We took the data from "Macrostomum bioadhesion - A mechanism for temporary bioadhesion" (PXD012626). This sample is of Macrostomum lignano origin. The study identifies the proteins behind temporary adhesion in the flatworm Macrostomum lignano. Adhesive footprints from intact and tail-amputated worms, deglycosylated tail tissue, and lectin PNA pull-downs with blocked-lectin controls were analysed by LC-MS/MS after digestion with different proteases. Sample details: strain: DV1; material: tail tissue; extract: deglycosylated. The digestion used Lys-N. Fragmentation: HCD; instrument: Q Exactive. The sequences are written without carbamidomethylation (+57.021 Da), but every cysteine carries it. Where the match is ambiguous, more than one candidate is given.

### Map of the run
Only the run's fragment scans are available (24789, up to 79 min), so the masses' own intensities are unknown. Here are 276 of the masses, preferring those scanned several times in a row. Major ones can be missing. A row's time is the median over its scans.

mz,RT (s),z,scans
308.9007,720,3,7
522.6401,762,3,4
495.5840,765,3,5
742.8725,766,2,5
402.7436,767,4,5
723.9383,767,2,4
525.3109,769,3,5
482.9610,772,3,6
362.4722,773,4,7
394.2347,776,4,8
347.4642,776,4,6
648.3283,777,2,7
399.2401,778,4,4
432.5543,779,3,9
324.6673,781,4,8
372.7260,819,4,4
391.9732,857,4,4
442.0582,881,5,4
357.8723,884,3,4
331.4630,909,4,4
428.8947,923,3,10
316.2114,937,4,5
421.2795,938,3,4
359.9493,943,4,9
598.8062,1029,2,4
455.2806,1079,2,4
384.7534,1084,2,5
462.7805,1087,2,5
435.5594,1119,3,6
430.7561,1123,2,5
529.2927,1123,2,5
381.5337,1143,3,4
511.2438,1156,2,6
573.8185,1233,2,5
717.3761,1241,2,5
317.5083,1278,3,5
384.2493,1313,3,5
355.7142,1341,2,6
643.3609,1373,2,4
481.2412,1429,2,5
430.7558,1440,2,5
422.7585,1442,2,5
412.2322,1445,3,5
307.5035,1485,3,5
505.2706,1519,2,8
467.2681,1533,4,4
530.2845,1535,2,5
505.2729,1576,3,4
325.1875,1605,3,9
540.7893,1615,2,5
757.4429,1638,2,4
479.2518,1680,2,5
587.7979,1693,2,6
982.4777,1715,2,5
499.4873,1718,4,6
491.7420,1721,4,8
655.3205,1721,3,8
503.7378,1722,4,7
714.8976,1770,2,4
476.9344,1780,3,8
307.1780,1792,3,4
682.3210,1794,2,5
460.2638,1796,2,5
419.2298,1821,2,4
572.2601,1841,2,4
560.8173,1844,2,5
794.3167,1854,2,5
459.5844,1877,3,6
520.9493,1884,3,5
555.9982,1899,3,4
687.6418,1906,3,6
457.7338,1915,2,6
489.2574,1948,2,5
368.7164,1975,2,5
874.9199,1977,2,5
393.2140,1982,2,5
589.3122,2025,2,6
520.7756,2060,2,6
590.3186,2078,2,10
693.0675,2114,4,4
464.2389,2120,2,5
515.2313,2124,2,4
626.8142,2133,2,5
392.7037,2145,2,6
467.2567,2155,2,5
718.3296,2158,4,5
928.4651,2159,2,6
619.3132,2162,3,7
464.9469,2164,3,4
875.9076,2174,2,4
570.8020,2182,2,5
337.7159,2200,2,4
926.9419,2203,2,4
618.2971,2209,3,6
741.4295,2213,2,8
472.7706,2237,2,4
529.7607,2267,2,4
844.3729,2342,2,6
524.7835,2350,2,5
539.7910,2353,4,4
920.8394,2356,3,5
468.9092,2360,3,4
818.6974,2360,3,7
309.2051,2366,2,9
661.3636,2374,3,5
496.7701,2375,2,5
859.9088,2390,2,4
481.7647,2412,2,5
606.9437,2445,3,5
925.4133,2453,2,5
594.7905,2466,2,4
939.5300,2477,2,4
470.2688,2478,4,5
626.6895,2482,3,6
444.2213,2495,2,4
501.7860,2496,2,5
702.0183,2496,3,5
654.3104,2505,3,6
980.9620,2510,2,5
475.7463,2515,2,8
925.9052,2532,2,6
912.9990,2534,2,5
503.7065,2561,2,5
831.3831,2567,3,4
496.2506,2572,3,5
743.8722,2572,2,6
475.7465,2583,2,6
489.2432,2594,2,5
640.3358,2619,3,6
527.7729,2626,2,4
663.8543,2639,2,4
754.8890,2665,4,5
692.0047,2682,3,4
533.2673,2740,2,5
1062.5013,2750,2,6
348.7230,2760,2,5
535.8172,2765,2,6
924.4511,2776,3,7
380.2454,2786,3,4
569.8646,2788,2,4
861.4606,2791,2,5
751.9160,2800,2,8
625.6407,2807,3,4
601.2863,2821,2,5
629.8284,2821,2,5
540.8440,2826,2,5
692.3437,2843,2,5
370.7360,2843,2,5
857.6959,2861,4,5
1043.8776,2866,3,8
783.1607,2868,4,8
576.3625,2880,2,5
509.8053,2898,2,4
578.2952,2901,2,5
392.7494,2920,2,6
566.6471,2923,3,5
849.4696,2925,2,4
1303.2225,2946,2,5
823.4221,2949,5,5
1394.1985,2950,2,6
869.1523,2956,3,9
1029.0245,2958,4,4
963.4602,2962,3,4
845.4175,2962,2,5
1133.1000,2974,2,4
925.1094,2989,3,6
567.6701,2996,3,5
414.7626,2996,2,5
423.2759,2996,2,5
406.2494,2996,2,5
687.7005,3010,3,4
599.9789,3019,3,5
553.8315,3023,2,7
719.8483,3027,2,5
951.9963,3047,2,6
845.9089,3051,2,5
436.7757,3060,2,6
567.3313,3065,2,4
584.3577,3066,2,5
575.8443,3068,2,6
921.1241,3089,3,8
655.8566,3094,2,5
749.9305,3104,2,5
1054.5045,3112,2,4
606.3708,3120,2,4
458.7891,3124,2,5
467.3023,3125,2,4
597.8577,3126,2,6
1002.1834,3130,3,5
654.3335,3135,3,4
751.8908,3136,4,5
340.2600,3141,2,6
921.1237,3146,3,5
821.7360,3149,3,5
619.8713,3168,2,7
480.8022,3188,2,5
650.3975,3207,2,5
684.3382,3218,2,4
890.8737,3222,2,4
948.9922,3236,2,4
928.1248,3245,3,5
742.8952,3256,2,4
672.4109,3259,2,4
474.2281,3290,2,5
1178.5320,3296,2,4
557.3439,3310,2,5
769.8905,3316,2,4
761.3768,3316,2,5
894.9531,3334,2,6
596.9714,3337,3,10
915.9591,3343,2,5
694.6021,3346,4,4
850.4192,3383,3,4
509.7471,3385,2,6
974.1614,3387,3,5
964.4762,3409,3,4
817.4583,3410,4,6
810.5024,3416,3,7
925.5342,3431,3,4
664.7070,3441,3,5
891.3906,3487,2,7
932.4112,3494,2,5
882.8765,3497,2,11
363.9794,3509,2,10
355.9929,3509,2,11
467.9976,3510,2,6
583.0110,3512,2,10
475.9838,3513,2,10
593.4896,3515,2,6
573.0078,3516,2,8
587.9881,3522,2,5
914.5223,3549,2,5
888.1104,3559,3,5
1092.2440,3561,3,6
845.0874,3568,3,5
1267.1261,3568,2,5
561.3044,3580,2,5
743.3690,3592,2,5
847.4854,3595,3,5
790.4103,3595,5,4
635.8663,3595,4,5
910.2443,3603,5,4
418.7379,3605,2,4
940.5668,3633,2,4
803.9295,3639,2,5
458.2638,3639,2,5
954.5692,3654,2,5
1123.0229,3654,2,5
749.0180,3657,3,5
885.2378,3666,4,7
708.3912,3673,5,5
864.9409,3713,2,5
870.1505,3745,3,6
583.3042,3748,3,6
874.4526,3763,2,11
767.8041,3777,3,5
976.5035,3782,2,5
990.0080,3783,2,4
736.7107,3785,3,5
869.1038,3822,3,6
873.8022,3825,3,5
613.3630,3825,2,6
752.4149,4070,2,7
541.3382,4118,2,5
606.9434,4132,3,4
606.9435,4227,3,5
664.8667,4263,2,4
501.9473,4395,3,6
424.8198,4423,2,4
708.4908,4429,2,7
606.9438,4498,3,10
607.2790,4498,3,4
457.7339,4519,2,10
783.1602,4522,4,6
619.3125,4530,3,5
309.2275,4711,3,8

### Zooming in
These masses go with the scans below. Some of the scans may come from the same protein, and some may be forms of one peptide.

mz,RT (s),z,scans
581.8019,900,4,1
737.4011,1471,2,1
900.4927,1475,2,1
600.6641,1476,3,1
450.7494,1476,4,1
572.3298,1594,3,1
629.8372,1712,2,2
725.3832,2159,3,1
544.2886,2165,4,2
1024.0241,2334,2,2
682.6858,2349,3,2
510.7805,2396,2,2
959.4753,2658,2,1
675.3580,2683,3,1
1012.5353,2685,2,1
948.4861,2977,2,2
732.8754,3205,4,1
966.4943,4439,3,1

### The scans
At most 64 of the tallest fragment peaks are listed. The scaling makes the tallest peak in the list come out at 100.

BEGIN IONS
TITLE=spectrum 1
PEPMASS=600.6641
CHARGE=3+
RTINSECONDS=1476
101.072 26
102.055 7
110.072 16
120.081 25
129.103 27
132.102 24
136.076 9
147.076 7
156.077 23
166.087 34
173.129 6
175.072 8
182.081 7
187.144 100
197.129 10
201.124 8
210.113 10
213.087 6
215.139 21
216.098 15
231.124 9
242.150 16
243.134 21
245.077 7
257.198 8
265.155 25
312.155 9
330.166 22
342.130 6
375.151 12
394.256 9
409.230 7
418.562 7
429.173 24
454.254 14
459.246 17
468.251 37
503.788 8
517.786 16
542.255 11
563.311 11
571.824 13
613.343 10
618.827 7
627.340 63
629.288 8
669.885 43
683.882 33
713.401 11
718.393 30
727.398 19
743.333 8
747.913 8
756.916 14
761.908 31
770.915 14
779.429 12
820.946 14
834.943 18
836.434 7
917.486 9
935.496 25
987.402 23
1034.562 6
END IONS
Call: KRAALERENGQLSSQL (probable, 90%)
From: a variant or close relative of Uncharacterized protein (BOX15_Mlig010720g2, A0A267EM05)
Peak identities:
b11 2+: 627.34
b12 2+: 683.88
b14-H2O 2+: 761.91
b13-H2O 2+: 718.39
Imm-Q: 101.07
y1: 132.10
internal ENGQ: 429.17
y3-NH3: 330.17
y2-NH3: 243.13
b13 2+: 727.40
b15 2+: 834.94
y2-H2O: 242.15
b14 2+: 770.92
b10 2+: 563.31
Imm-E: 102.06
b11-NH3 2+: 618.83

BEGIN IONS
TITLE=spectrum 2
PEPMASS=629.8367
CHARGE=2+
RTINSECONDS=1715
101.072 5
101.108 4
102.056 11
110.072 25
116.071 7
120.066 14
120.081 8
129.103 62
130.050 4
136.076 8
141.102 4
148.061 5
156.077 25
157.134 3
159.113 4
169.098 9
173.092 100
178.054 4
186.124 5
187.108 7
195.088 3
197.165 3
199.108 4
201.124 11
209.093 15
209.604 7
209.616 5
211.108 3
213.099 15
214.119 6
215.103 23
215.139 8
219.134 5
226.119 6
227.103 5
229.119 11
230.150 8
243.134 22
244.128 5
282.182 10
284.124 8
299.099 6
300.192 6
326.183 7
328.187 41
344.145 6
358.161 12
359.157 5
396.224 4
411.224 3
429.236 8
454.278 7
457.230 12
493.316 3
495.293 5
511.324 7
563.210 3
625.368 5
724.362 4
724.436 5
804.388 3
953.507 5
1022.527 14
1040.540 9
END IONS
Call: KTPAINVNDSVT (confident, 99%)
From: Adenosylhomocysteinase (BOX15_Mlig007282g1, A0A267DL78)
Peak identities:
y1: 120.07
b10-H2O: 1022.53
y2-H2O: 201.12
y1-H2O: 102.06
b10: 1040.54
b2: 230.15
b5: 511.32
b7: 724.44
b6: 625.37
b9: 953.51
y2: 219.13
a1: 101.11
b5-H2O: 493.32

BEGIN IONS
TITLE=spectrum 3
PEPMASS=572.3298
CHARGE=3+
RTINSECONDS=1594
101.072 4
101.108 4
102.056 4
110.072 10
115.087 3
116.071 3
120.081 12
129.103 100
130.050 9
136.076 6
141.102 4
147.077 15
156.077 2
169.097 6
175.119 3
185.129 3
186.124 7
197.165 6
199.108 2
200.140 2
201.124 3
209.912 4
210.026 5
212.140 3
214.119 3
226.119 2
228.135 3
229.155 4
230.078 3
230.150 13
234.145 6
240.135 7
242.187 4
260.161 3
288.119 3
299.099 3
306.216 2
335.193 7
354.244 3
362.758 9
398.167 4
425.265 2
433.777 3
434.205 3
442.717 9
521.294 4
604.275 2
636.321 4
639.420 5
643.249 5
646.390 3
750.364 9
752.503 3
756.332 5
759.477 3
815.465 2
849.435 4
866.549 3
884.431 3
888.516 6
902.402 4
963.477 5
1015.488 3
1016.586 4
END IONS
Call: KLKTPAINVNDSVTKS (confident, 99%)
From: Adenosylhomocysteinase (BOX15_Mlig007282g1, A0A267DL78)
Peak identities:
y7: 750.36
y3: 335.19
y2: 234.15
b6: 639.42
y9: 963.48
b2: 242.19
y5: 521.29
a1: 101.11
y8: 849.44
y6: 636.32
b8: 866.55
b7: 752.50
b8 2+: 433.78
b8-NH3 2+: 425.27

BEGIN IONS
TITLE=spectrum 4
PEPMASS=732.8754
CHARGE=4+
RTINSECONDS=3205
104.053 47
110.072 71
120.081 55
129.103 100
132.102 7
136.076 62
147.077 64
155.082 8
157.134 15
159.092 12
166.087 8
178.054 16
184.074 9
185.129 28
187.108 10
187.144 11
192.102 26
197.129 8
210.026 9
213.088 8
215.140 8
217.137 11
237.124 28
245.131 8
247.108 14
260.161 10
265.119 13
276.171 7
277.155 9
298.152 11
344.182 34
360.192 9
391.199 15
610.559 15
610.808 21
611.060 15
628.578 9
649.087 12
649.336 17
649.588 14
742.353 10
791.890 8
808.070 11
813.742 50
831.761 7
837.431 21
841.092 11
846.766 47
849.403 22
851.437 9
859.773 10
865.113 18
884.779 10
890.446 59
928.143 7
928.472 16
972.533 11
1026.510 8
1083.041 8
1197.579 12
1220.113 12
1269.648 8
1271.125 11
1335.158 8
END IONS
Call: KFDNLYGCRESLVDGIKRATDVMLAG (probable, 90%)
From: Adenosylhomocysteinase (BOX15_Mlig007282g1, A0A267DL78)
Peak identities:
y2: 147.08
Imm-Y: 136.08
b23 3+: 890.45
Imm-F: 120.08
b21 3+: 813.74
b22 3+: 846.77
Imm-M: 104.05
b14 2+: 849.40
b24 3+ isotope: 928.47
b3: 391.20
b21 2+: 1220.11
y3: 260.16
b12 2+: 742.35
b22 2+: 1269.65
b23 2+: 1335.16
b13 2+: 791.89
b24 3+: 928.14
b2: 276.17

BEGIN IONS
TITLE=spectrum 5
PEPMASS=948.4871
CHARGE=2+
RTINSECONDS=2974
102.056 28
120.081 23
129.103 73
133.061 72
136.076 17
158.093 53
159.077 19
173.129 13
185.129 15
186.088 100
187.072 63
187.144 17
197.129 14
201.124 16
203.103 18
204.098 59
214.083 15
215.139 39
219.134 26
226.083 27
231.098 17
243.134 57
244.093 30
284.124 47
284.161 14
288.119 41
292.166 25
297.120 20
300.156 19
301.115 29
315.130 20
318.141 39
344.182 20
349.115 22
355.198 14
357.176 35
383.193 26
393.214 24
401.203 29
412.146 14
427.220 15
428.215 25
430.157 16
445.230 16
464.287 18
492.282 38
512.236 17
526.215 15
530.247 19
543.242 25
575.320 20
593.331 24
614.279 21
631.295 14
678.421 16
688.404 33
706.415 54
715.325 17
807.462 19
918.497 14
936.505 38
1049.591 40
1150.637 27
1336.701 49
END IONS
Call: KYTVTITELTGELENAN (confident, 99%)
From: Uncharacterized protein (BOX15_Mlig010720g2, A0A267EM05)
Peak identities:
y2-H2O: 186.09
y1: 133.06
y2-NH3: 187.07
y2: 204.10
b6: 706.42
b12: 1336.70
internal TGE: 288.12
b9: 1049.59
y3: 318.14
b4: 492.28
b8: 936.51
internal LEN: 357.18
b6-H2O: 688.40
y3-NH3: 301.12
internal ELTG: 401.20
Imm-E: 102.06
b10: 1150.64
b2: 292.17
internal LENA: 428.22
y5-NH3: 543.24
b5: 593.33
b3: 393.21
b5-H2O: 575.32
internal ENA: 315.13
internal ENA-H2O: 297.12
internal ITE: 344.18
internal GEL: 300.16
b7: 807.46
a4: 464.29
Imm-Y: 136.08
y4-NH3: 430.16
internal TITE: 445.23
a6: 678.42
b8-H2O: 918.50

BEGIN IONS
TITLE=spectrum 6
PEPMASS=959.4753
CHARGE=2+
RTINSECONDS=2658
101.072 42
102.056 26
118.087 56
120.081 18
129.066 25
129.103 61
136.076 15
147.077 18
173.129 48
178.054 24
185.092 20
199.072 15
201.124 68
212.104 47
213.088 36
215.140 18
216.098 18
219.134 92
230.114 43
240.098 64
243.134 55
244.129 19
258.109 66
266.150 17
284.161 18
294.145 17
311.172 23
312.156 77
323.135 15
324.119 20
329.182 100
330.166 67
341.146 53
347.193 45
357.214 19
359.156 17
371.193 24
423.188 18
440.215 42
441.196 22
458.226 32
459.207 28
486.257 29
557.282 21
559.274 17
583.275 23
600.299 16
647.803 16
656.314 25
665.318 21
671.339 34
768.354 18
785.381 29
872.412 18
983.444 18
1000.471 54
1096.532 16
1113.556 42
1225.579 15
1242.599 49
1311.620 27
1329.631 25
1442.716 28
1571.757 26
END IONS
Call: KDLENANSQLESLEQTV (confident, 99%)
From: Uncharacterized protein (BOX15_Mlig010720g2, A0A267EM05)
Peak identities:
y3-H2O: 329.18
y2: 219.13
y2-H2O: 201.12
y3-NH3: 330.17
internal EQ: 258.11
internal EQ-H2O: 240.10
y1: 118.09
internal LE: 243.13
b9: 1000.47
internal EQT-H2O: 341.15
b11: 1242.60
internal QT-H2O: 212.10
y3: 347.19
internal QT: 230.11
Imm-Q: 101.07
b10: 1113.56
b6: 671.34
y4-H2O: 458.23
b7: 785.38
b4: 486.26
y4-NH3: 459.21
b13: 1442.72
b12-H2O: 1311.62
b14: 1571.76
Imm-E: 102.06
b12-H2O 2+: 656.31
b12: 1329.63
internal QLE: 371.19
b5-NH3: 583.28
b10 2+: 557.28
b12 2+: 665.32
b3: 357.21
b2: 244.13
b8: 872.41
b7-NH3: 768.35
b9-NH3: 983.44
internal LE-CO: 215.14
internal SQ: 216.10
internal EQT: 359.16
b5: 600.30
b10-NH3: 1096.53
b11-NH3: 1225.58

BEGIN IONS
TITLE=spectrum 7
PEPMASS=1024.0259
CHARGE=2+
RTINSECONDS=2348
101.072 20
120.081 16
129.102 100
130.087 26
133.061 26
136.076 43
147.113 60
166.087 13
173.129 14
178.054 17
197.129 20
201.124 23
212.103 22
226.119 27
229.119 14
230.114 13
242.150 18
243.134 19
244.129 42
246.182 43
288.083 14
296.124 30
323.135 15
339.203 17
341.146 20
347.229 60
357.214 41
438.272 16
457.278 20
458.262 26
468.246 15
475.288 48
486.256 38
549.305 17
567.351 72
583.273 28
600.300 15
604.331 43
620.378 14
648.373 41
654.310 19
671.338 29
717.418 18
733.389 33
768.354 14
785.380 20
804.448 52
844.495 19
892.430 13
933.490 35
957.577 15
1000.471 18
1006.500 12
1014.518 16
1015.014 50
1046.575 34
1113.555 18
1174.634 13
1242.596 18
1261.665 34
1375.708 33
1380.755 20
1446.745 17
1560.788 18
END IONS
Call: KDLENANSQLESLEQTVK via the M+1 peak (confident, 99%)
From: Uncharacterized protein (BOX15_Mlig010720g2, A0A267EM05)
Peak identities:
y1-H2O: 129.10
y1: 147.11
y3: 347.23
y7: 804.45
prec-NH3 2+: 1015.01
y4: 475.29
y2: 246.18
y5: 604.33
b2: 244.13
b3: 357.21
b4: 486.26
y8: 933.49
y11: 1261.67
y9: 1046.58
y12: 1375.71
b6: 671.34
b5-NH3: 583.27
b2-H2O: 226.12
y4-NH3: 458.26
y1-NH3: 130.09
internal SL: 201.12
internal QT-H2O: 212.10
Imm-Q: 101.07
b7: 785.38
y4-H2O: 457.28
internal LE: 243.13
b6-NH3: 654.31
internal QL: 242.15
b11: 1242.60
y6: 717.42
b9: 1000.47
b10: 1113.56
y14: 1560.79
y13: 1446.75
b3-H2O: 339.20
prec-H2O 2+: 1014.52
b5: 600.30
b4-H2O: 468.25
b7-NH3: 768.35
internal DL: 229.12
internal SL-CO: 173.13
internal QT: 230.11
y10: 1174.63
b16-NH3 2+: 892.43

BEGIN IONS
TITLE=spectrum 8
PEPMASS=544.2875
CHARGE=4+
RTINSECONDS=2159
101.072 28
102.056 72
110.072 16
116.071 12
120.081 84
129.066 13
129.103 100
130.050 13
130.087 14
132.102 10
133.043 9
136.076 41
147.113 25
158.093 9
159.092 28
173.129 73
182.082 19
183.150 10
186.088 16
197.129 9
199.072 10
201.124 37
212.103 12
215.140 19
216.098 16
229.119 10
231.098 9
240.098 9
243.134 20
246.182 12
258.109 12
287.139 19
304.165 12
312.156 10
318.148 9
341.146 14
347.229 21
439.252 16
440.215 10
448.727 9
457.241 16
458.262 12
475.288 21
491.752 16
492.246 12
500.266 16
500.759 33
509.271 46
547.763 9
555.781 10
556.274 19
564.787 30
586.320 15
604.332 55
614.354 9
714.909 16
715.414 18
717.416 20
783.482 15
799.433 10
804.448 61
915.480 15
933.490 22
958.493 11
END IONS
Call: KKDLENANSQLESLEQTVK (confident, 99%)
From: Uncharacterized protein (BOX15_Mlig010720g2, A0A267EM05)
Peak identities:
b2 2+: 129.10
internal SL-CO: 173.13
Imm-E: 102.06
y7: 804.45
y5: 604.33
internal SL: 201.12
b9 2+: 500.76
b10 2+: 564.79
Imm-Q: 101.07
y1: 147.11
y8: 933.49
y4: 475.29
y3: 347.23
internal LE: 243.13
y6: 717.42
b10-NH3 2+: 556.27
internal LE-CO: 215.14
internal SQ: 216.10
b8 2+: 457.24
b9-H2O 2+: 491.75
internal NA: 186.09
y5-H2O: 586.32
y8-H2O: 915.48
y1-NH3: 130.09
b9-NH3 2+: 492.25
y4-NH3: 458.26
y2: 246.18
internal EQ: 258.11
b7: 799.43
b10-H2O 2+: 555.78
internal DL: 229.12
internal NA-CO: 158.09
b8-NH3 2+: 448.73
b5: 614.35
internal EQ-H2O: 240.10

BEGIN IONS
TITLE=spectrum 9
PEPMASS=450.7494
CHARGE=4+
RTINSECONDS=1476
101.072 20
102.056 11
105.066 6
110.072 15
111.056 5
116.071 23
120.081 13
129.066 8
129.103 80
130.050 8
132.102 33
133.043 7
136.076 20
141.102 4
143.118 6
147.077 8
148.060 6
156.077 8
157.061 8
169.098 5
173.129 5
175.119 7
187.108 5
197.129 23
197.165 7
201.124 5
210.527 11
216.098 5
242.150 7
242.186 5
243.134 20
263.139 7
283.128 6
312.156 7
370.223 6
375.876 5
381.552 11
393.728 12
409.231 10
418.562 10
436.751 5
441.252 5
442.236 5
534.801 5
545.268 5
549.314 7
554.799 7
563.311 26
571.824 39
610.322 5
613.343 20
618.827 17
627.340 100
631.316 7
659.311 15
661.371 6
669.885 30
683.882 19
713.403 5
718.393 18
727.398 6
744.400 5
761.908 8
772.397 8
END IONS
The same neutral mass as scan 1, at another charge and at about the same time. Recurring here: that scan's b10 2+, b11 2+, b12 2+, b13 2+ and y1.
Call: KRAALERENGQLSSQL (probable, 90%)
From: a variant or close relative of Uncharacterized protein (BOX15_Mlig010720g2, A0A267EM05)
Peak identities:
b11 2+: 627.34
y1: 132.10
b10 2+: 563.31
Imm-Q: 101.07
y2-NH3: 243.13
b12 2+: 683.88
b13-H2O 2+: 718.39
b11-NH3 2+: 618.83
Imm-E: 102.06
b11 3+: 418.56
b14-H2O 2+: 761.91
y2-H2O: 242.15
b10-NH3 2+: 554.80
b13 2+: 727.40
b9 2+: 534.80
b10 3+: 375.88

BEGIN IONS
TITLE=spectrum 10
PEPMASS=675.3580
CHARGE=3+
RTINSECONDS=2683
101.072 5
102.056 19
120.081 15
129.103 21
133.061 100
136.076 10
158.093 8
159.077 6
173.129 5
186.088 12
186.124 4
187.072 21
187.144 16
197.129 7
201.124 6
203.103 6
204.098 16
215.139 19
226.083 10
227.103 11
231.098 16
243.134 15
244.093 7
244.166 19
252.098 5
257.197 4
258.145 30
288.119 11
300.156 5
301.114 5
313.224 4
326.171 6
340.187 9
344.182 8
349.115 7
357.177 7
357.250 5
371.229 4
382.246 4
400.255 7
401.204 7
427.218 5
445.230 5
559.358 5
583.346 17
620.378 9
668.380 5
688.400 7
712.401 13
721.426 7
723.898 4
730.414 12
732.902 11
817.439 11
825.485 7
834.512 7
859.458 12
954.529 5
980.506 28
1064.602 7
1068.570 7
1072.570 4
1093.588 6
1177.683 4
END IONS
Against scan 5, this peptide measures about 128.09 Da heavier. Shared peaks include that scan's y1 and y2. Shifted by that mass: scan 5's b4 to 620.38 (b5 here), b5 to 721.43 (b6 here), b6 to 834.51 (b7 here), b8 to 1064.60 (b9 here), b9 to 1177.68 (b10 here).
Call: KKYTVTITELTGELENAN (confident, 99%)
From: Uncharacterized protein (BOX15_Mlig010720g2, A0A267EM05)
Peak identities:
y1: 133.06
b2 2+: 129.10
y2-NH3: 187.07
Imm-E: 102.06
y2: 204.10
y2-H2O: 186.09
b13 2+: 732.90
internal TGE: 288.12
Imm-Y: 136.08
b5: 620.38
internal ITE: 344.18
internal LEN: 357.18
b9: 1064.60
internal ELTG: 401.20
b6: 721.43
b7: 834.51
internal ITE-H2O: 326.17
internal GEL: 300.16
internal TITE: 445.23
y3-NH3: 301.11
b12 2+: 668.38
b2: 257.20
b10: 1177.68
b13-H2O 2+: 723.90

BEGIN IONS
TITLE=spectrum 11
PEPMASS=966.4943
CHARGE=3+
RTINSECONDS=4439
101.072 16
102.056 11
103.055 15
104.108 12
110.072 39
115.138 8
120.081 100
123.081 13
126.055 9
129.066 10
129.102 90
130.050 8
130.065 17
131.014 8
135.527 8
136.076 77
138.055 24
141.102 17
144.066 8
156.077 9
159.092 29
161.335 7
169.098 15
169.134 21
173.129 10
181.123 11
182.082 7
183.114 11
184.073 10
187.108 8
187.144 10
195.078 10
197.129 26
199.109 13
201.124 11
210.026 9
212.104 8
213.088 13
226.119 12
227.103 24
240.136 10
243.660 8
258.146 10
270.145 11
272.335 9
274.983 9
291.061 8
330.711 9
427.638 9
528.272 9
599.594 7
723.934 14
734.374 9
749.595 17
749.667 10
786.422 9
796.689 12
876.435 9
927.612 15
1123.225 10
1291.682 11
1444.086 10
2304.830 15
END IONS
Call: no confident match

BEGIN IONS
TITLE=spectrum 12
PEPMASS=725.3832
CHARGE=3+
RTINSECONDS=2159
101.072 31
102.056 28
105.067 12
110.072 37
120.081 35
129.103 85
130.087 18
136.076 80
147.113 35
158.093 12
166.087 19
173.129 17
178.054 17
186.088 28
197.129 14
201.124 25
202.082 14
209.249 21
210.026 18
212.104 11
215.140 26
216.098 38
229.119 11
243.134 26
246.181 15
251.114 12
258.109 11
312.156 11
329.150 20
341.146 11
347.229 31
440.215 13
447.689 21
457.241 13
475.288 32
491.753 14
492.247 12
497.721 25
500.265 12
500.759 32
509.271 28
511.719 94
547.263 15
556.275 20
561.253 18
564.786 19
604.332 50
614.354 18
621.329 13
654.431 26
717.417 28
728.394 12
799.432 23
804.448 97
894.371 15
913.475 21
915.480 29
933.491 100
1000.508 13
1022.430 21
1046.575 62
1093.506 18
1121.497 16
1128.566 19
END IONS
The same neutral mass as scan 8, in a different charge state and at about the same time. Shared peaks include that scan's y1, y2, y3, y4, y5, y6, y7 and y8.
Call: KKDLENANSQLESLEQTVK (confident, 99%)
From: Uncharacterized protein (BOX15_Mlig010720g2, A0A267EM05)
Peak identities:
y8: 933.49
y7: 804.45
b2 2+: 129.10
y9: 1046.58
y5: 604.33
internal SQ: 216.10
y1: 147.11
y4: 475.29
b9 2+: 500.76
Imm-Q: 101.07
y3: 347.23
y8-H2O: 915.48
internal NA: 186.09
y6: 717.42
Imm-E: 102.06
internal LE-CO: 215.14
internal LE: 243.13
internal SL: 201.12
b7: 799.43
b8: 913.48
b10-NH3 2+: 556.28
b10 2+: 564.79
b10: 1128.57
y1-NH3: 130.09
b5: 614.35
internal SL-CO: 173.13
y2: 246.18
internal NS: 202.08
b9-H2O 2+: 491.75
b8 2+: 457.24
b9: 1000.51
b11 2+: 621.33
internal NA-CO: 158.09
b9-NH3 2+: 492.25
b6: 728.39
internal EQ: 258.11
internal DL: 229.12

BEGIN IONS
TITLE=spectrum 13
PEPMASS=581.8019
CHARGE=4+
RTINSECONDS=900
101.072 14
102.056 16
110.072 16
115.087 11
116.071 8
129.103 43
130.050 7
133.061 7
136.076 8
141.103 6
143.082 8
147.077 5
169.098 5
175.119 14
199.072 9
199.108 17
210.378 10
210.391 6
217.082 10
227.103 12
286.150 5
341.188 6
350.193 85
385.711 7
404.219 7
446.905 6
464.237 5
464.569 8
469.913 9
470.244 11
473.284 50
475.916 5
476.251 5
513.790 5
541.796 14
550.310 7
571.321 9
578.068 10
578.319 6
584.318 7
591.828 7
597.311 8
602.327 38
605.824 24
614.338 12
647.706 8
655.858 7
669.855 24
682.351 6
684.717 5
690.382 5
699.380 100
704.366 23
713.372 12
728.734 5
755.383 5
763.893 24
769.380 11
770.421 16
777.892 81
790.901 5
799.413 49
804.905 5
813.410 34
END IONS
Call: KERRQQQQQQSEAPEGIRQ (confident, 99%)
From: Uncharacterized protein (BOX15_Mlig014187g1, A0A267GMY4)
Peak identities:
y6: 699.38
y6 2+: 350.19
b12 2+: 777.89
y4: 473.28
y5: 602.33
b13 2+: 813.41
b10 2+: 669.86
b9 2+: 605.82
b11-H2O 2+: 704.37
internal PE-CO: 199.11
Imm-E: 102.06
y7: 770.42
Imm-Q: 101.07
b8 2+: 541.80
internal PE: 227.10
b11 2+: 713.37
b12-NH3 2+: 769.38
internal SE: 217.08
internal SE-H2O: 199.07
b9-NH3 2+: 597.31
y7 2+: 385.71
y5-H2O: 584.32
b9 3+: 404.22
y1-NH3: 130.05
y6-NH3: 682.35
internal AP-CO: 141.10
b10 3+: 446.91
b11 3+ isotope: 476.25
y1: 147.08
y2-NH3: 286.15
internal AP: 169.10
b11 3+: 475.92

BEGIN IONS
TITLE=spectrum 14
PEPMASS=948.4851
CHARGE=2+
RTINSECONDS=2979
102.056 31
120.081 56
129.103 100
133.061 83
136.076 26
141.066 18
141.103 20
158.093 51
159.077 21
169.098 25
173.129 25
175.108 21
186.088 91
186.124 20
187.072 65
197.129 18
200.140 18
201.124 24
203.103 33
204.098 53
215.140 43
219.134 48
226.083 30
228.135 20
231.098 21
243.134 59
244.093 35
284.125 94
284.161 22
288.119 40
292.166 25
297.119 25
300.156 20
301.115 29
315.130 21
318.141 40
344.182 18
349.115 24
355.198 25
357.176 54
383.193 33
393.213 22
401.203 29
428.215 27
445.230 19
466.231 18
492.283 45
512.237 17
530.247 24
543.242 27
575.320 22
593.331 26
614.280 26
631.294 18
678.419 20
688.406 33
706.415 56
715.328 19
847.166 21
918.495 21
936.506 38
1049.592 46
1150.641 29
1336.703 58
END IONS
Same precursor as scan 5 and at about the same time. Recurring here: scan 5's b6, b8, b9, b10, b12, y1, y2 and y3.
Call: KYTVTITELTGELENAN (confident, 99%)
From: Uncharacterized protein (BOX15_Mlig010720g2, A0A267EM05)
Peak identities:
y2-H2O: 186.09
y1: 133.06
y2-NH3: 187.07
b12: 1336.70
b6: 706.42
internal LEN: 357.18
y2: 204.10
b9: 1049.59
b4: 492.28
y3: 318.14
internal TGE: 288.12
b8: 936.51
b6-H2O: 688.41
Imm-E: 102.06
b10: 1150.64
internal ELTG: 401.20
y3-NH3: 301.12
internal LENA: 428.22
y5-NH3: 543.24
Imm-Y: 136.08
b5: 593.33
b2: 292.17
internal ENA-H2O: 297.12
b5-H2O: 575.32
b3: 393.21
b8-H2O: 918.50
internal ENA: 315.13
internal GEL: 300.16
a6: 678.42
internal TITE: 445.23
internal ITE: 344.18

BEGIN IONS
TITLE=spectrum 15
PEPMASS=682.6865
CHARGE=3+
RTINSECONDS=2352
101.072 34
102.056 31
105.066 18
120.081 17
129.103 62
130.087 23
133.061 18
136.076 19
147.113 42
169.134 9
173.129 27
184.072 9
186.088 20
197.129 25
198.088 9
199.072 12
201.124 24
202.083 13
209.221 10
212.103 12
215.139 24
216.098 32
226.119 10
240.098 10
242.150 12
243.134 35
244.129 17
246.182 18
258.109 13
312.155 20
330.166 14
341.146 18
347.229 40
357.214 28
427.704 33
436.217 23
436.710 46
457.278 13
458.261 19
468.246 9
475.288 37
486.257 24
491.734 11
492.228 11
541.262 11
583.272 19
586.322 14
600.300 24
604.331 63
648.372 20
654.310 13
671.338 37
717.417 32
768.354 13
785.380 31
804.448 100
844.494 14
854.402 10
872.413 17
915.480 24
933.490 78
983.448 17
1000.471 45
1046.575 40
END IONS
Against scan 8, this peptide measures about 128.08 Da lighter. The peaks in common include that scan's y1, y2, y3, y4, y5, y6, y7 and y8. Shifted by that mass, divided by the ion's charge: scan 8's b7 to 671.34 (b6 here), b9 2+ to 436.71 (b8 2+ here).
Call: KDLENANSQLESLEQTVK (confident, 99%)
From: Uncharacterized protein (BOX15_Mlig010720g2, A0A267EM05)
Peak identities:
y7: 804.45
y8: 933.49
y5: 604.33
y1-H2O: 129.10
b8 2+: 436.71
b9: 1000.47
y1: 147.11
y9: 1046.58
y3: 347.23
y4: 475.29
b6: 671.34
internal LE: 243.13
Imm-Q: 101.07
b8-H2O 2+: 427.70
internal SQ: 216.10
y6: 717.42
Imm-E: 102.06
b7: 785.38
b3: 357.21
internal SL-CO: 173.13
internal SL: 201.12
y8-H2O: 915.48
internal LE-CO: 215.14
b4: 486.26
b5: 600.30
y1-NH3: 130.09
internal LES-H2O: 312.16
internal NA: 186.09
y4-NH3: 458.26
b5-NH3: 583.27
y2: 246.18
b2: 244.13
b9-NH3: 983.45
b8: 872.41
internal LES: 330.17
y5-H2O: 586.32
b7-NH3: 768.35
internal NS: 202.08
internal EQ: 258.11
b6-NH3: 654.31
y4-H2O: 457.28
internal QL: 242.15
b9-H2O 2+: 491.73
b9-NH3 2+: 492.23
internal EQ-H2O: 240.10
b2-H2O: 226.12
b8-H2O: 854.40
internal NS-H2O: 184.07
internal SQ-H2O: 198.09
b4-H2O: 468.25

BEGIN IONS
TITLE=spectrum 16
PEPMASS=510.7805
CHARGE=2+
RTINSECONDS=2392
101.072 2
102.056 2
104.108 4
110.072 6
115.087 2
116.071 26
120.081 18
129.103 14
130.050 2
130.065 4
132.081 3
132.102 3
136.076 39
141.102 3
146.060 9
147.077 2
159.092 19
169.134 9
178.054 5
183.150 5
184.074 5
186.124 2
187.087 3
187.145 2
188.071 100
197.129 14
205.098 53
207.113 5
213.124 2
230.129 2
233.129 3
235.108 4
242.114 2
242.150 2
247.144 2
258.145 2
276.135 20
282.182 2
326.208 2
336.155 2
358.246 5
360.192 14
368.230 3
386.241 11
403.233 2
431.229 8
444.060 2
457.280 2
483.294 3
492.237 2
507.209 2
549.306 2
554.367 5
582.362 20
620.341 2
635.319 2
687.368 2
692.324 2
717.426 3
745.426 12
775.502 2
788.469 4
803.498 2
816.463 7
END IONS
Call: KTGVPVYAW (confident, 99%)
From: Adenosylhomocysteinase (BOX15_Mlig007282g1, A0A267DL78)
Peak identities:
y1: 205.10
Imm-Y: 136.08
y2: 276.14
b6: 582.36
Imm-W: 159.09
internal PVY: 360.19
b7: 745.43
b4: 386.24
internal PVYA: 431.23
b8: 816.46
a4: 358.25
a6: 554.37
a8: 788.47
a7: 717.43
b5: 483.29
b4-H2O: 368.23
y1-H2O: 187.09
internal TGV: 258.15
y5: 635.32
b5 2+: 242.15
b2-NH3: 213.12

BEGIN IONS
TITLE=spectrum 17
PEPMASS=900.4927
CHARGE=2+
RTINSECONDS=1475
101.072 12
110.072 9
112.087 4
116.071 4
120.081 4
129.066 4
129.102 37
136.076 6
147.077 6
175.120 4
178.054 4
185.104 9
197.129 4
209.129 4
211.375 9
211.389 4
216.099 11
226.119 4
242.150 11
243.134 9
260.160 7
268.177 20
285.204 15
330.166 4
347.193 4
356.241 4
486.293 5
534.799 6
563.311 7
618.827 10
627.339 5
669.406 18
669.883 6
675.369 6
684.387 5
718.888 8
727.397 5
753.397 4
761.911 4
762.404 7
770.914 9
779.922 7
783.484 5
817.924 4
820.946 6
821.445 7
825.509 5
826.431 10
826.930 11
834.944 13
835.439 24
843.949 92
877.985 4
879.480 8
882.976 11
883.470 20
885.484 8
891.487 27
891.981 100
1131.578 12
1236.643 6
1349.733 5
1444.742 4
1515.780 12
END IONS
The same neutral mass as scan 1, in a different charge state and at about the same time. Recurring here: that scan's b10 2+, b11 2+, b13 2+, b14 2+ and b15 2+.
Call: KRAALERENGQLSSQL (confident, 99%)
From: a variant or close relative of Uncharacterized protein (BOX15_Mlig010720g2, A0A267EM05)
Peak identities:
prec-NH3 2+: 891.98
prec-H2O 2+: 891.49
b15 2+ isotope: 835.44
b2-NH3: 268.18
b6: 669.41
b2: 285.20
b15 2+: 834.94
y14: 1515.78
y10: 1131.58
Imm-Q: 101.07
b15-NH3 2+ isotope: 826.93
internal SQ: 216.10
y2-H2O: 242.15
b11-NH3 2+: 618.83
b15-NH3 2+: 826.43
y2-NH3: 243.13
b14 2+: 770.91
b13-NH3 2+: 718.89
y2: 260.16
b10 2+: 563.31
b14-NH3 2+: 762.40
b9 2+: 534.80
y6: 675.37
b11-NH3: 1236.64
b13 2+: 727.40
b11 2+: 627.34
b12-NH3: 1349.73
b7: 825.51
Imm-R-NH3: 112.09
y3: 347.19
y3-NH3: 330.17
b14-H2O 2+: 761.91
y13: 1444.74
b3: 356.24

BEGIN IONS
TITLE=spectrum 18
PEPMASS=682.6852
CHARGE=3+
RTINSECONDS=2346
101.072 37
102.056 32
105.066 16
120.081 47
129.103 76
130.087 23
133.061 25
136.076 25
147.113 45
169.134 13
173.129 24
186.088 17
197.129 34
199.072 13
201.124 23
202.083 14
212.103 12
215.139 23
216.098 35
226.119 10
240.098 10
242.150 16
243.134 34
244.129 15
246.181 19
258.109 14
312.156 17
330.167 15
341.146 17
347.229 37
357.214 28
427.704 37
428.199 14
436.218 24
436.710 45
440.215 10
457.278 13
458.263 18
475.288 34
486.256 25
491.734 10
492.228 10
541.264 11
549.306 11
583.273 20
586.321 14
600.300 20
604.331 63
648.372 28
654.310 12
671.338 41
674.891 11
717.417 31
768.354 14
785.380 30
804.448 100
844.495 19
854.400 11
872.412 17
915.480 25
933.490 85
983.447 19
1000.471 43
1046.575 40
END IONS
Same precursor as scan 15 and at about the same time. Recurring here: scan 15's y2, y3, y4, y5, y6, y7, y8 and y9.
Call: KDLENANSQLESLEQTVK (confident, 99%)
From: Uncharacterized protein (BOX15_Mlig010720g2, A0A267EM05)
Peak identities:
y7: 804.45
y8: 933.49
y1-H2O: 129.10
y5: 604.33
y1: 147.11
b8 2+: 436.71
b9: 1000.47
b6: 671.34
y9: 1046.58
Imm-Q: 101.07
y3: 347.23
b8-H2O 2+: 427.70
internal SQ: 216.10
internal LE: 243.13
y4: 475.29
Imm-E: 102.06
y6: 717.42
b7: 785.38
b3: 357.21
y8-H2O: 915.48
b4: 486.26
internal SL-CO: 173.13
y1-NH3: 130.09
internal LE-CO: 215.14
internal SL: 201.12
b5: 600.30
b5-NH3: 583.27
y2: 246.18
b9-NH3: 983.45
y4-NH3: 458.26
b8: 872.41
internal LES-H2O: 312.16
internal NA: 186.09
internal QL: 242.15
b2: 244.13
internal LES: 330.17
y5-H2O: 586.32
b8-NH3 2+: 428.20
internal EQ: 258.11
b7-NH3: 768.35
internal NS: 202.08
y4-H2O: 457.28
b6-NH3: 654.31
b8-H2O: 854.40
b9-H2O 2+: 491.73
b2-H2O: 226.12
b9-NH3 2+: 492.23
internal EQ-H2O: 240.10

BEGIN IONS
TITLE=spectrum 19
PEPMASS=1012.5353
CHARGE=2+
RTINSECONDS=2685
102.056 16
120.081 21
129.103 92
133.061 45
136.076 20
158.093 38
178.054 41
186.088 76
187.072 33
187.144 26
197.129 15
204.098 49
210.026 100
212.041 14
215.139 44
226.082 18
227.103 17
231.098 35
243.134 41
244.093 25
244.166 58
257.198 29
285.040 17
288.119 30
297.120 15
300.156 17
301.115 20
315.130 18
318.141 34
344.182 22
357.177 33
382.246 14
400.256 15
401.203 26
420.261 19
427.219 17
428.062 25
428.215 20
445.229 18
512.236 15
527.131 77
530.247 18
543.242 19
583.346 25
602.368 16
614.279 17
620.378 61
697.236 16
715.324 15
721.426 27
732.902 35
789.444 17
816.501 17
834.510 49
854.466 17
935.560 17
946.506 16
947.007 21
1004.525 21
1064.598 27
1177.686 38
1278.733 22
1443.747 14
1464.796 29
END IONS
Same neutral mass as scan 10, at another charge and at about the same time. The peaks in common include that scan's b5, b6, b7, b9, b10, b13 2+, y1 and y2.
Call: KKYTVTITELTGELENAN (confident, 99%)
From: Uncharacterized protein (BOX15_Mlig010720g2, A0A267EM05)
Peak identities:
y2-H2O: 186.09
b5: 620.38
b7: 834.51
y2: 204.10
y1: 133.06
b10: 1177.69
b13 2+: 732.90
y3: 318.14
internal LEN: 357.18
y2-NH3: 187.07
internal TGE: 288.12
b2: 257.20
b13: 1464.80
b9: 1064.60
b6: 721.43
internal ELTG: 401.20
b11: 1278.73
internal ITE: 344.18
b17 2+ isotope: 947.01
Imm-Y: 136.08
y3-NH3: 301.12
internal LENA: 428.22
y5-NH3: 543.24
b3: 420.26
internal ENA: 315.13
internal TITE: 445.23
b14 2+: 789.44
b8: 935.56
internal GEL: 300.16
b7-H2O: 816.50
b5-H2O: 602.37
Imm-E: 102.06
b17 2+: 946.51
internal ENA-H2O: 297.12

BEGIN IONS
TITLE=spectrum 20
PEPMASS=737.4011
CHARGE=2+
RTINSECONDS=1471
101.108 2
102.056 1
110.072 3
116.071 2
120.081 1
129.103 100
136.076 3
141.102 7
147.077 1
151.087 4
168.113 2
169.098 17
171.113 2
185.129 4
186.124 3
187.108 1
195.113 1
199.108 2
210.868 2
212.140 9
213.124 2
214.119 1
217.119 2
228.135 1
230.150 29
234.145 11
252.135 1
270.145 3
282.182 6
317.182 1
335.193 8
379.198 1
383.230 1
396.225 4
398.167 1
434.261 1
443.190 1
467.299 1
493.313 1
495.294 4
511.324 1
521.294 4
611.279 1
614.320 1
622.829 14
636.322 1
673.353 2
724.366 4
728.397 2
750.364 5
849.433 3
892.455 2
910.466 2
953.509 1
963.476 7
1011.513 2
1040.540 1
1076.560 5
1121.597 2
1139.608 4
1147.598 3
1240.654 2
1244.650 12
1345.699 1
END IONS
Relative to scan 2, this peptide measures about 215.13 Da heavier. The peaks in common include scan 2's b2, b5, b9 and b10. Shifted by that mass: scan 2's y1 to 335.19 (y3 here), y2 to 434.26 (y4 here).
Call: KTPAINVNDSVTKS (confident, 99%)
From: Adenosylhomocysteinase (BOX15_Mlig007282g1, A0A267DL78)
Peak identities:
b2: 230.15
internal PA: 169.10
y12 2+: 622.83
y12: 1244.65
y2: 234.15
b2-H2O: 212.14
y3: 335.19
y9: 963.48
internal PA-CO: 141.10
internal PAI: 282.18
y10: 1076.56
y7: 750.36
internal AI: 185.13
internal PAINV: 495.29
y5: 521.29
internal PAIN: 396.23
b11: 1139.61
internal NV-CO: 186.12
internal TPA: 270.15
y8: 849.43
y11: 1147.60
y13 2+: 673.35
a1: 101.11
internal TP: 199.11
prec-H2O 2+: 728.40
b2-NH3: 213.12
b12: 1240.65
y2-NH3: 217.12
internal TP-CO: 171.11
b11-H2O: 1121.60
b5: 511.32
internal SV: 187.11
b9: 953.51
b10: 1040.54
internal TPAI: 383.23
b5-H2O: 493.31
internal NV: 214.12
y13: 1345.70
internal NVND: 443.19
internal TPA-H2O: 252.14
y3-H2O: 317.18
y12-NH3 2+: 614.32
y6: 636.32
internal IN: 228.14
y4: 434.26

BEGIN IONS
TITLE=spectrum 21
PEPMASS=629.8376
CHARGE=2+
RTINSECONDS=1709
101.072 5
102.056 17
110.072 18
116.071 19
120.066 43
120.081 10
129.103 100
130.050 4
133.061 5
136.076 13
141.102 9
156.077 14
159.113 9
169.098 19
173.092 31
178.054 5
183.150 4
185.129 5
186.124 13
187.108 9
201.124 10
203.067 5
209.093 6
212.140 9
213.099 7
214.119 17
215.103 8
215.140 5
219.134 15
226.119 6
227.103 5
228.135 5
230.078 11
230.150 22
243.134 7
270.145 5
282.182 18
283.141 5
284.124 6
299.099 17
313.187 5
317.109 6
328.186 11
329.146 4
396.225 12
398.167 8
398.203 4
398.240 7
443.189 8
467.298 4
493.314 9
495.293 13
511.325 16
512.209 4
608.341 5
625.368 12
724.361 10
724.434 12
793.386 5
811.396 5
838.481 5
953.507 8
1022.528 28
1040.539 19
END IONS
Same precursor as scan 2 and at about the same time. The peaks in common include scan 2's b2, b5, b6, b7, b9, b10, y1 and y2.
Call: KTPAINVNDSVT (confident, 99%)
From: Adenosylhomocysteinase (BOX15_Mlig007282g1, A0A267DL78)
Peak identities:
y1: 120.07
b10-H2O: 1022.53
b2: 230.15
b10: 1040.54
internal PAI: 282.18
y1-H2O: 102.06
internal NDS-H2O: 299.10
b5: 511.33
y2: 219.13
internal PAINV: 495.29
b6: 625.37
internal PAIN: 396.23
b7: 724.43
y2-H2O: 201.12
b2-H2O: 212.14
b5-H2O: 493.31
b9: 953.51
internal NVND: 443.19
b4: 398.24
internal NDS: 317.11
b6-NH3: 608.34
internal TPA: 270.15
b8: 838.48
b6 2+: 313.19
internal VND: 329.15

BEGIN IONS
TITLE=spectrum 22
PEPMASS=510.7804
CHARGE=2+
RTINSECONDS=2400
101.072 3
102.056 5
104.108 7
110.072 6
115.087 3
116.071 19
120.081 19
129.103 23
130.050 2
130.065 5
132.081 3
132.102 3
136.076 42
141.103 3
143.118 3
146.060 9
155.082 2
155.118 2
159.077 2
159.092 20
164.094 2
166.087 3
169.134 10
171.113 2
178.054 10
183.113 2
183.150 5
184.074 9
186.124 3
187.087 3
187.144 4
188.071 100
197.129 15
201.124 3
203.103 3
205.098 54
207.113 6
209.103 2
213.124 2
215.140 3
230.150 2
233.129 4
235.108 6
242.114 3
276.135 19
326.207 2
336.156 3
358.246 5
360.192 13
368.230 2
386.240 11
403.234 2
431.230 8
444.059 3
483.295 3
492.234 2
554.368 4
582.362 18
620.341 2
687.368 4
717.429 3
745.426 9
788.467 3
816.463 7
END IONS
The same precursor as scan 16 and at about the same time. The peaks in common include that scan's b4, b5, b6, b7, b8, y1 and y2.
Call: KTGVPVYAW (confident, 99%)
From: Adenosylhomocysteinase (BOX15_Mlig007282g1, A0A267DL78)
Peak identities:
y1: 205.10
Imm-Y: 136.08
Imm-W: 159.09
y2: 276.14
b6: 582.36
internal PVY: 360.19
b4: 386.24
b7: 745.43
internal PVYA: 431.23
b8: 816.46
a4: 358.25
a6: 554.37
a8: 788.47
y1-H2O: 187.09
b5: 483.30
a7: 717.43
b2: 230.15
b4-H2O: 368.23
b2-NH3: 213.12

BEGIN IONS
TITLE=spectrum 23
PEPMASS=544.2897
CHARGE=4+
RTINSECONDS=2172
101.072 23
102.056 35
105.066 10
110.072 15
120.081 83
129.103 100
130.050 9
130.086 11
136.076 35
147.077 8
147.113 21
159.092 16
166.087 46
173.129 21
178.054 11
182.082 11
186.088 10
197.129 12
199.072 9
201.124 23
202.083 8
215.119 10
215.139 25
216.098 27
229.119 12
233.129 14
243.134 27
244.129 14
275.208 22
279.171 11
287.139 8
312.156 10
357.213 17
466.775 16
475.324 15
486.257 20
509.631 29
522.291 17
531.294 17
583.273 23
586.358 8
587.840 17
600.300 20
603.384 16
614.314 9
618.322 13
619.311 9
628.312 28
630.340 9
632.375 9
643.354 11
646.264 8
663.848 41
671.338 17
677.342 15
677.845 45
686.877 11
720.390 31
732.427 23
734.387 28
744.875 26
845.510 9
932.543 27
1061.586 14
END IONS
Relative to scan 15, the neutral mass is about 128.09 Da heavier. Recurring here: that scan's b2, b3, b4, b5, b6 and y1. Shifted by that mass: that scan's y3 to 475.32 (y4 here), y4 to 603.38 (y5 here), y5 to 732.43 (y6 here), y6 to 845.51 (y7 here), y7 to 932.54 (y8 here).
Call: KDLENANSQLESLEQTVKK (confident, 99%)
From: Uncharacterized protein (BOX15_Mlig010720g2, A0A267EM05)
Peak identities:
y1-H2O: 129.10
Imm-E: 102.06
y8: 932.54
y6: 732.43
Imm-Q: 101.07
b5-NH3: 583.27
y2: 275.21
y1: 147.11
b5: 600.30
b4: 486.26
y9 2+: 531.29
y9-H2O 2+: 522.29
b3: 357.21
b6: 671.34
y10 2+: 587.84
y8 2+: 466.78
y5: 603.38
y4: 475.32
y9: 1061.59
b2: 244.13
y11-NH3 2+: 643.35
y1-NH3: 130.09
y12-NH3 2+: 686.88
y7: 845.51
y5-NH3: 586.36

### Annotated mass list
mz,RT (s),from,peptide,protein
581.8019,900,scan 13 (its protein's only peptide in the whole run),KERRQQQQQQSEAPEGIRQ,Uncharacterized protein (A0A267GMY4) (rests on one peptide)
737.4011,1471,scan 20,KTPAINVNDSVTKS,Adenosylhomocysteinase (A0A267DL78)
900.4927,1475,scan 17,KRAALERENGQLSSQL,a variant or close relative of Uncharacterized protein (A0A267EM05)
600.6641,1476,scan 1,KRAALERENGQLSSQL,a variant or close relative of Uncharacterized protein (A0A267EM05)
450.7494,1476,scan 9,KRAALERENGQLSSQL,a variant or close relative of Uncharacterized protein (A0A267EM05)
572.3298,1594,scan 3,KLKTPAINVNDSVTKS,Adenosylhomocysteinase (A0A267DL78)
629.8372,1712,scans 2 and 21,KTPAINVNDSVT,Adenosylhomocysteinase (A0A267DL78)
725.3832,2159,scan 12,KKDLENANSQLESLEQTVK,Uncharacterized protein (A0A267EM05)
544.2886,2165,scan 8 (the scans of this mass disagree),KKDLENANSQLESLEQTVK,Uncharacterized protein (A0A267EM05)
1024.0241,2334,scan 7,KDLENANSQLESLEQTVK via the M+1 peak,Uncharacterized protein (A0A267EM05)
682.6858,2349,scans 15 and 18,KDLENANSQLESLEQTVK,Uncharacterized protein (A0A267EM05)
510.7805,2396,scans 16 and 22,KTGVPVYAW,Adenosylhomocysteinase (A0A267DL78)
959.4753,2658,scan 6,KDLENANSQLESLEQTV,Uncharacterized protein (A0A267EM05)
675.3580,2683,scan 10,KKYTVTITELTGELENAN,Uncharacterized protein (A0A267EM05)
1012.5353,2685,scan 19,KKYTVTITELTGELENAN,Uncharacterized protein (A0A267EM05)
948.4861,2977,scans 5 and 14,KYTVTITELTGELENAN,Uncharacterized protein (A0A267EM05)
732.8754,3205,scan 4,KFDNLYGCRESLVDGIKRATDVMLAG,Adenosylhomocysteinase (A0A267DL78)
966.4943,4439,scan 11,unassigned,-

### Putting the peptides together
- Scans 1, 5, 6, 7, 8, 9, 10, 12, 14, 15, 17, 18, 19 and 23: 7 peptides of Uncharacterized protein (BOX15_Mlig010720g2, A0A267EM05) or of its close relatives.
- Scans 2, 3, 4, 16, 20, 21 and 22: 5 peptides of Adenosylhomocysteinase (BOX15_Mlig007282g1, A0A267DL78). These scans cover residues 93-101 and 172-213 of its 429 residues.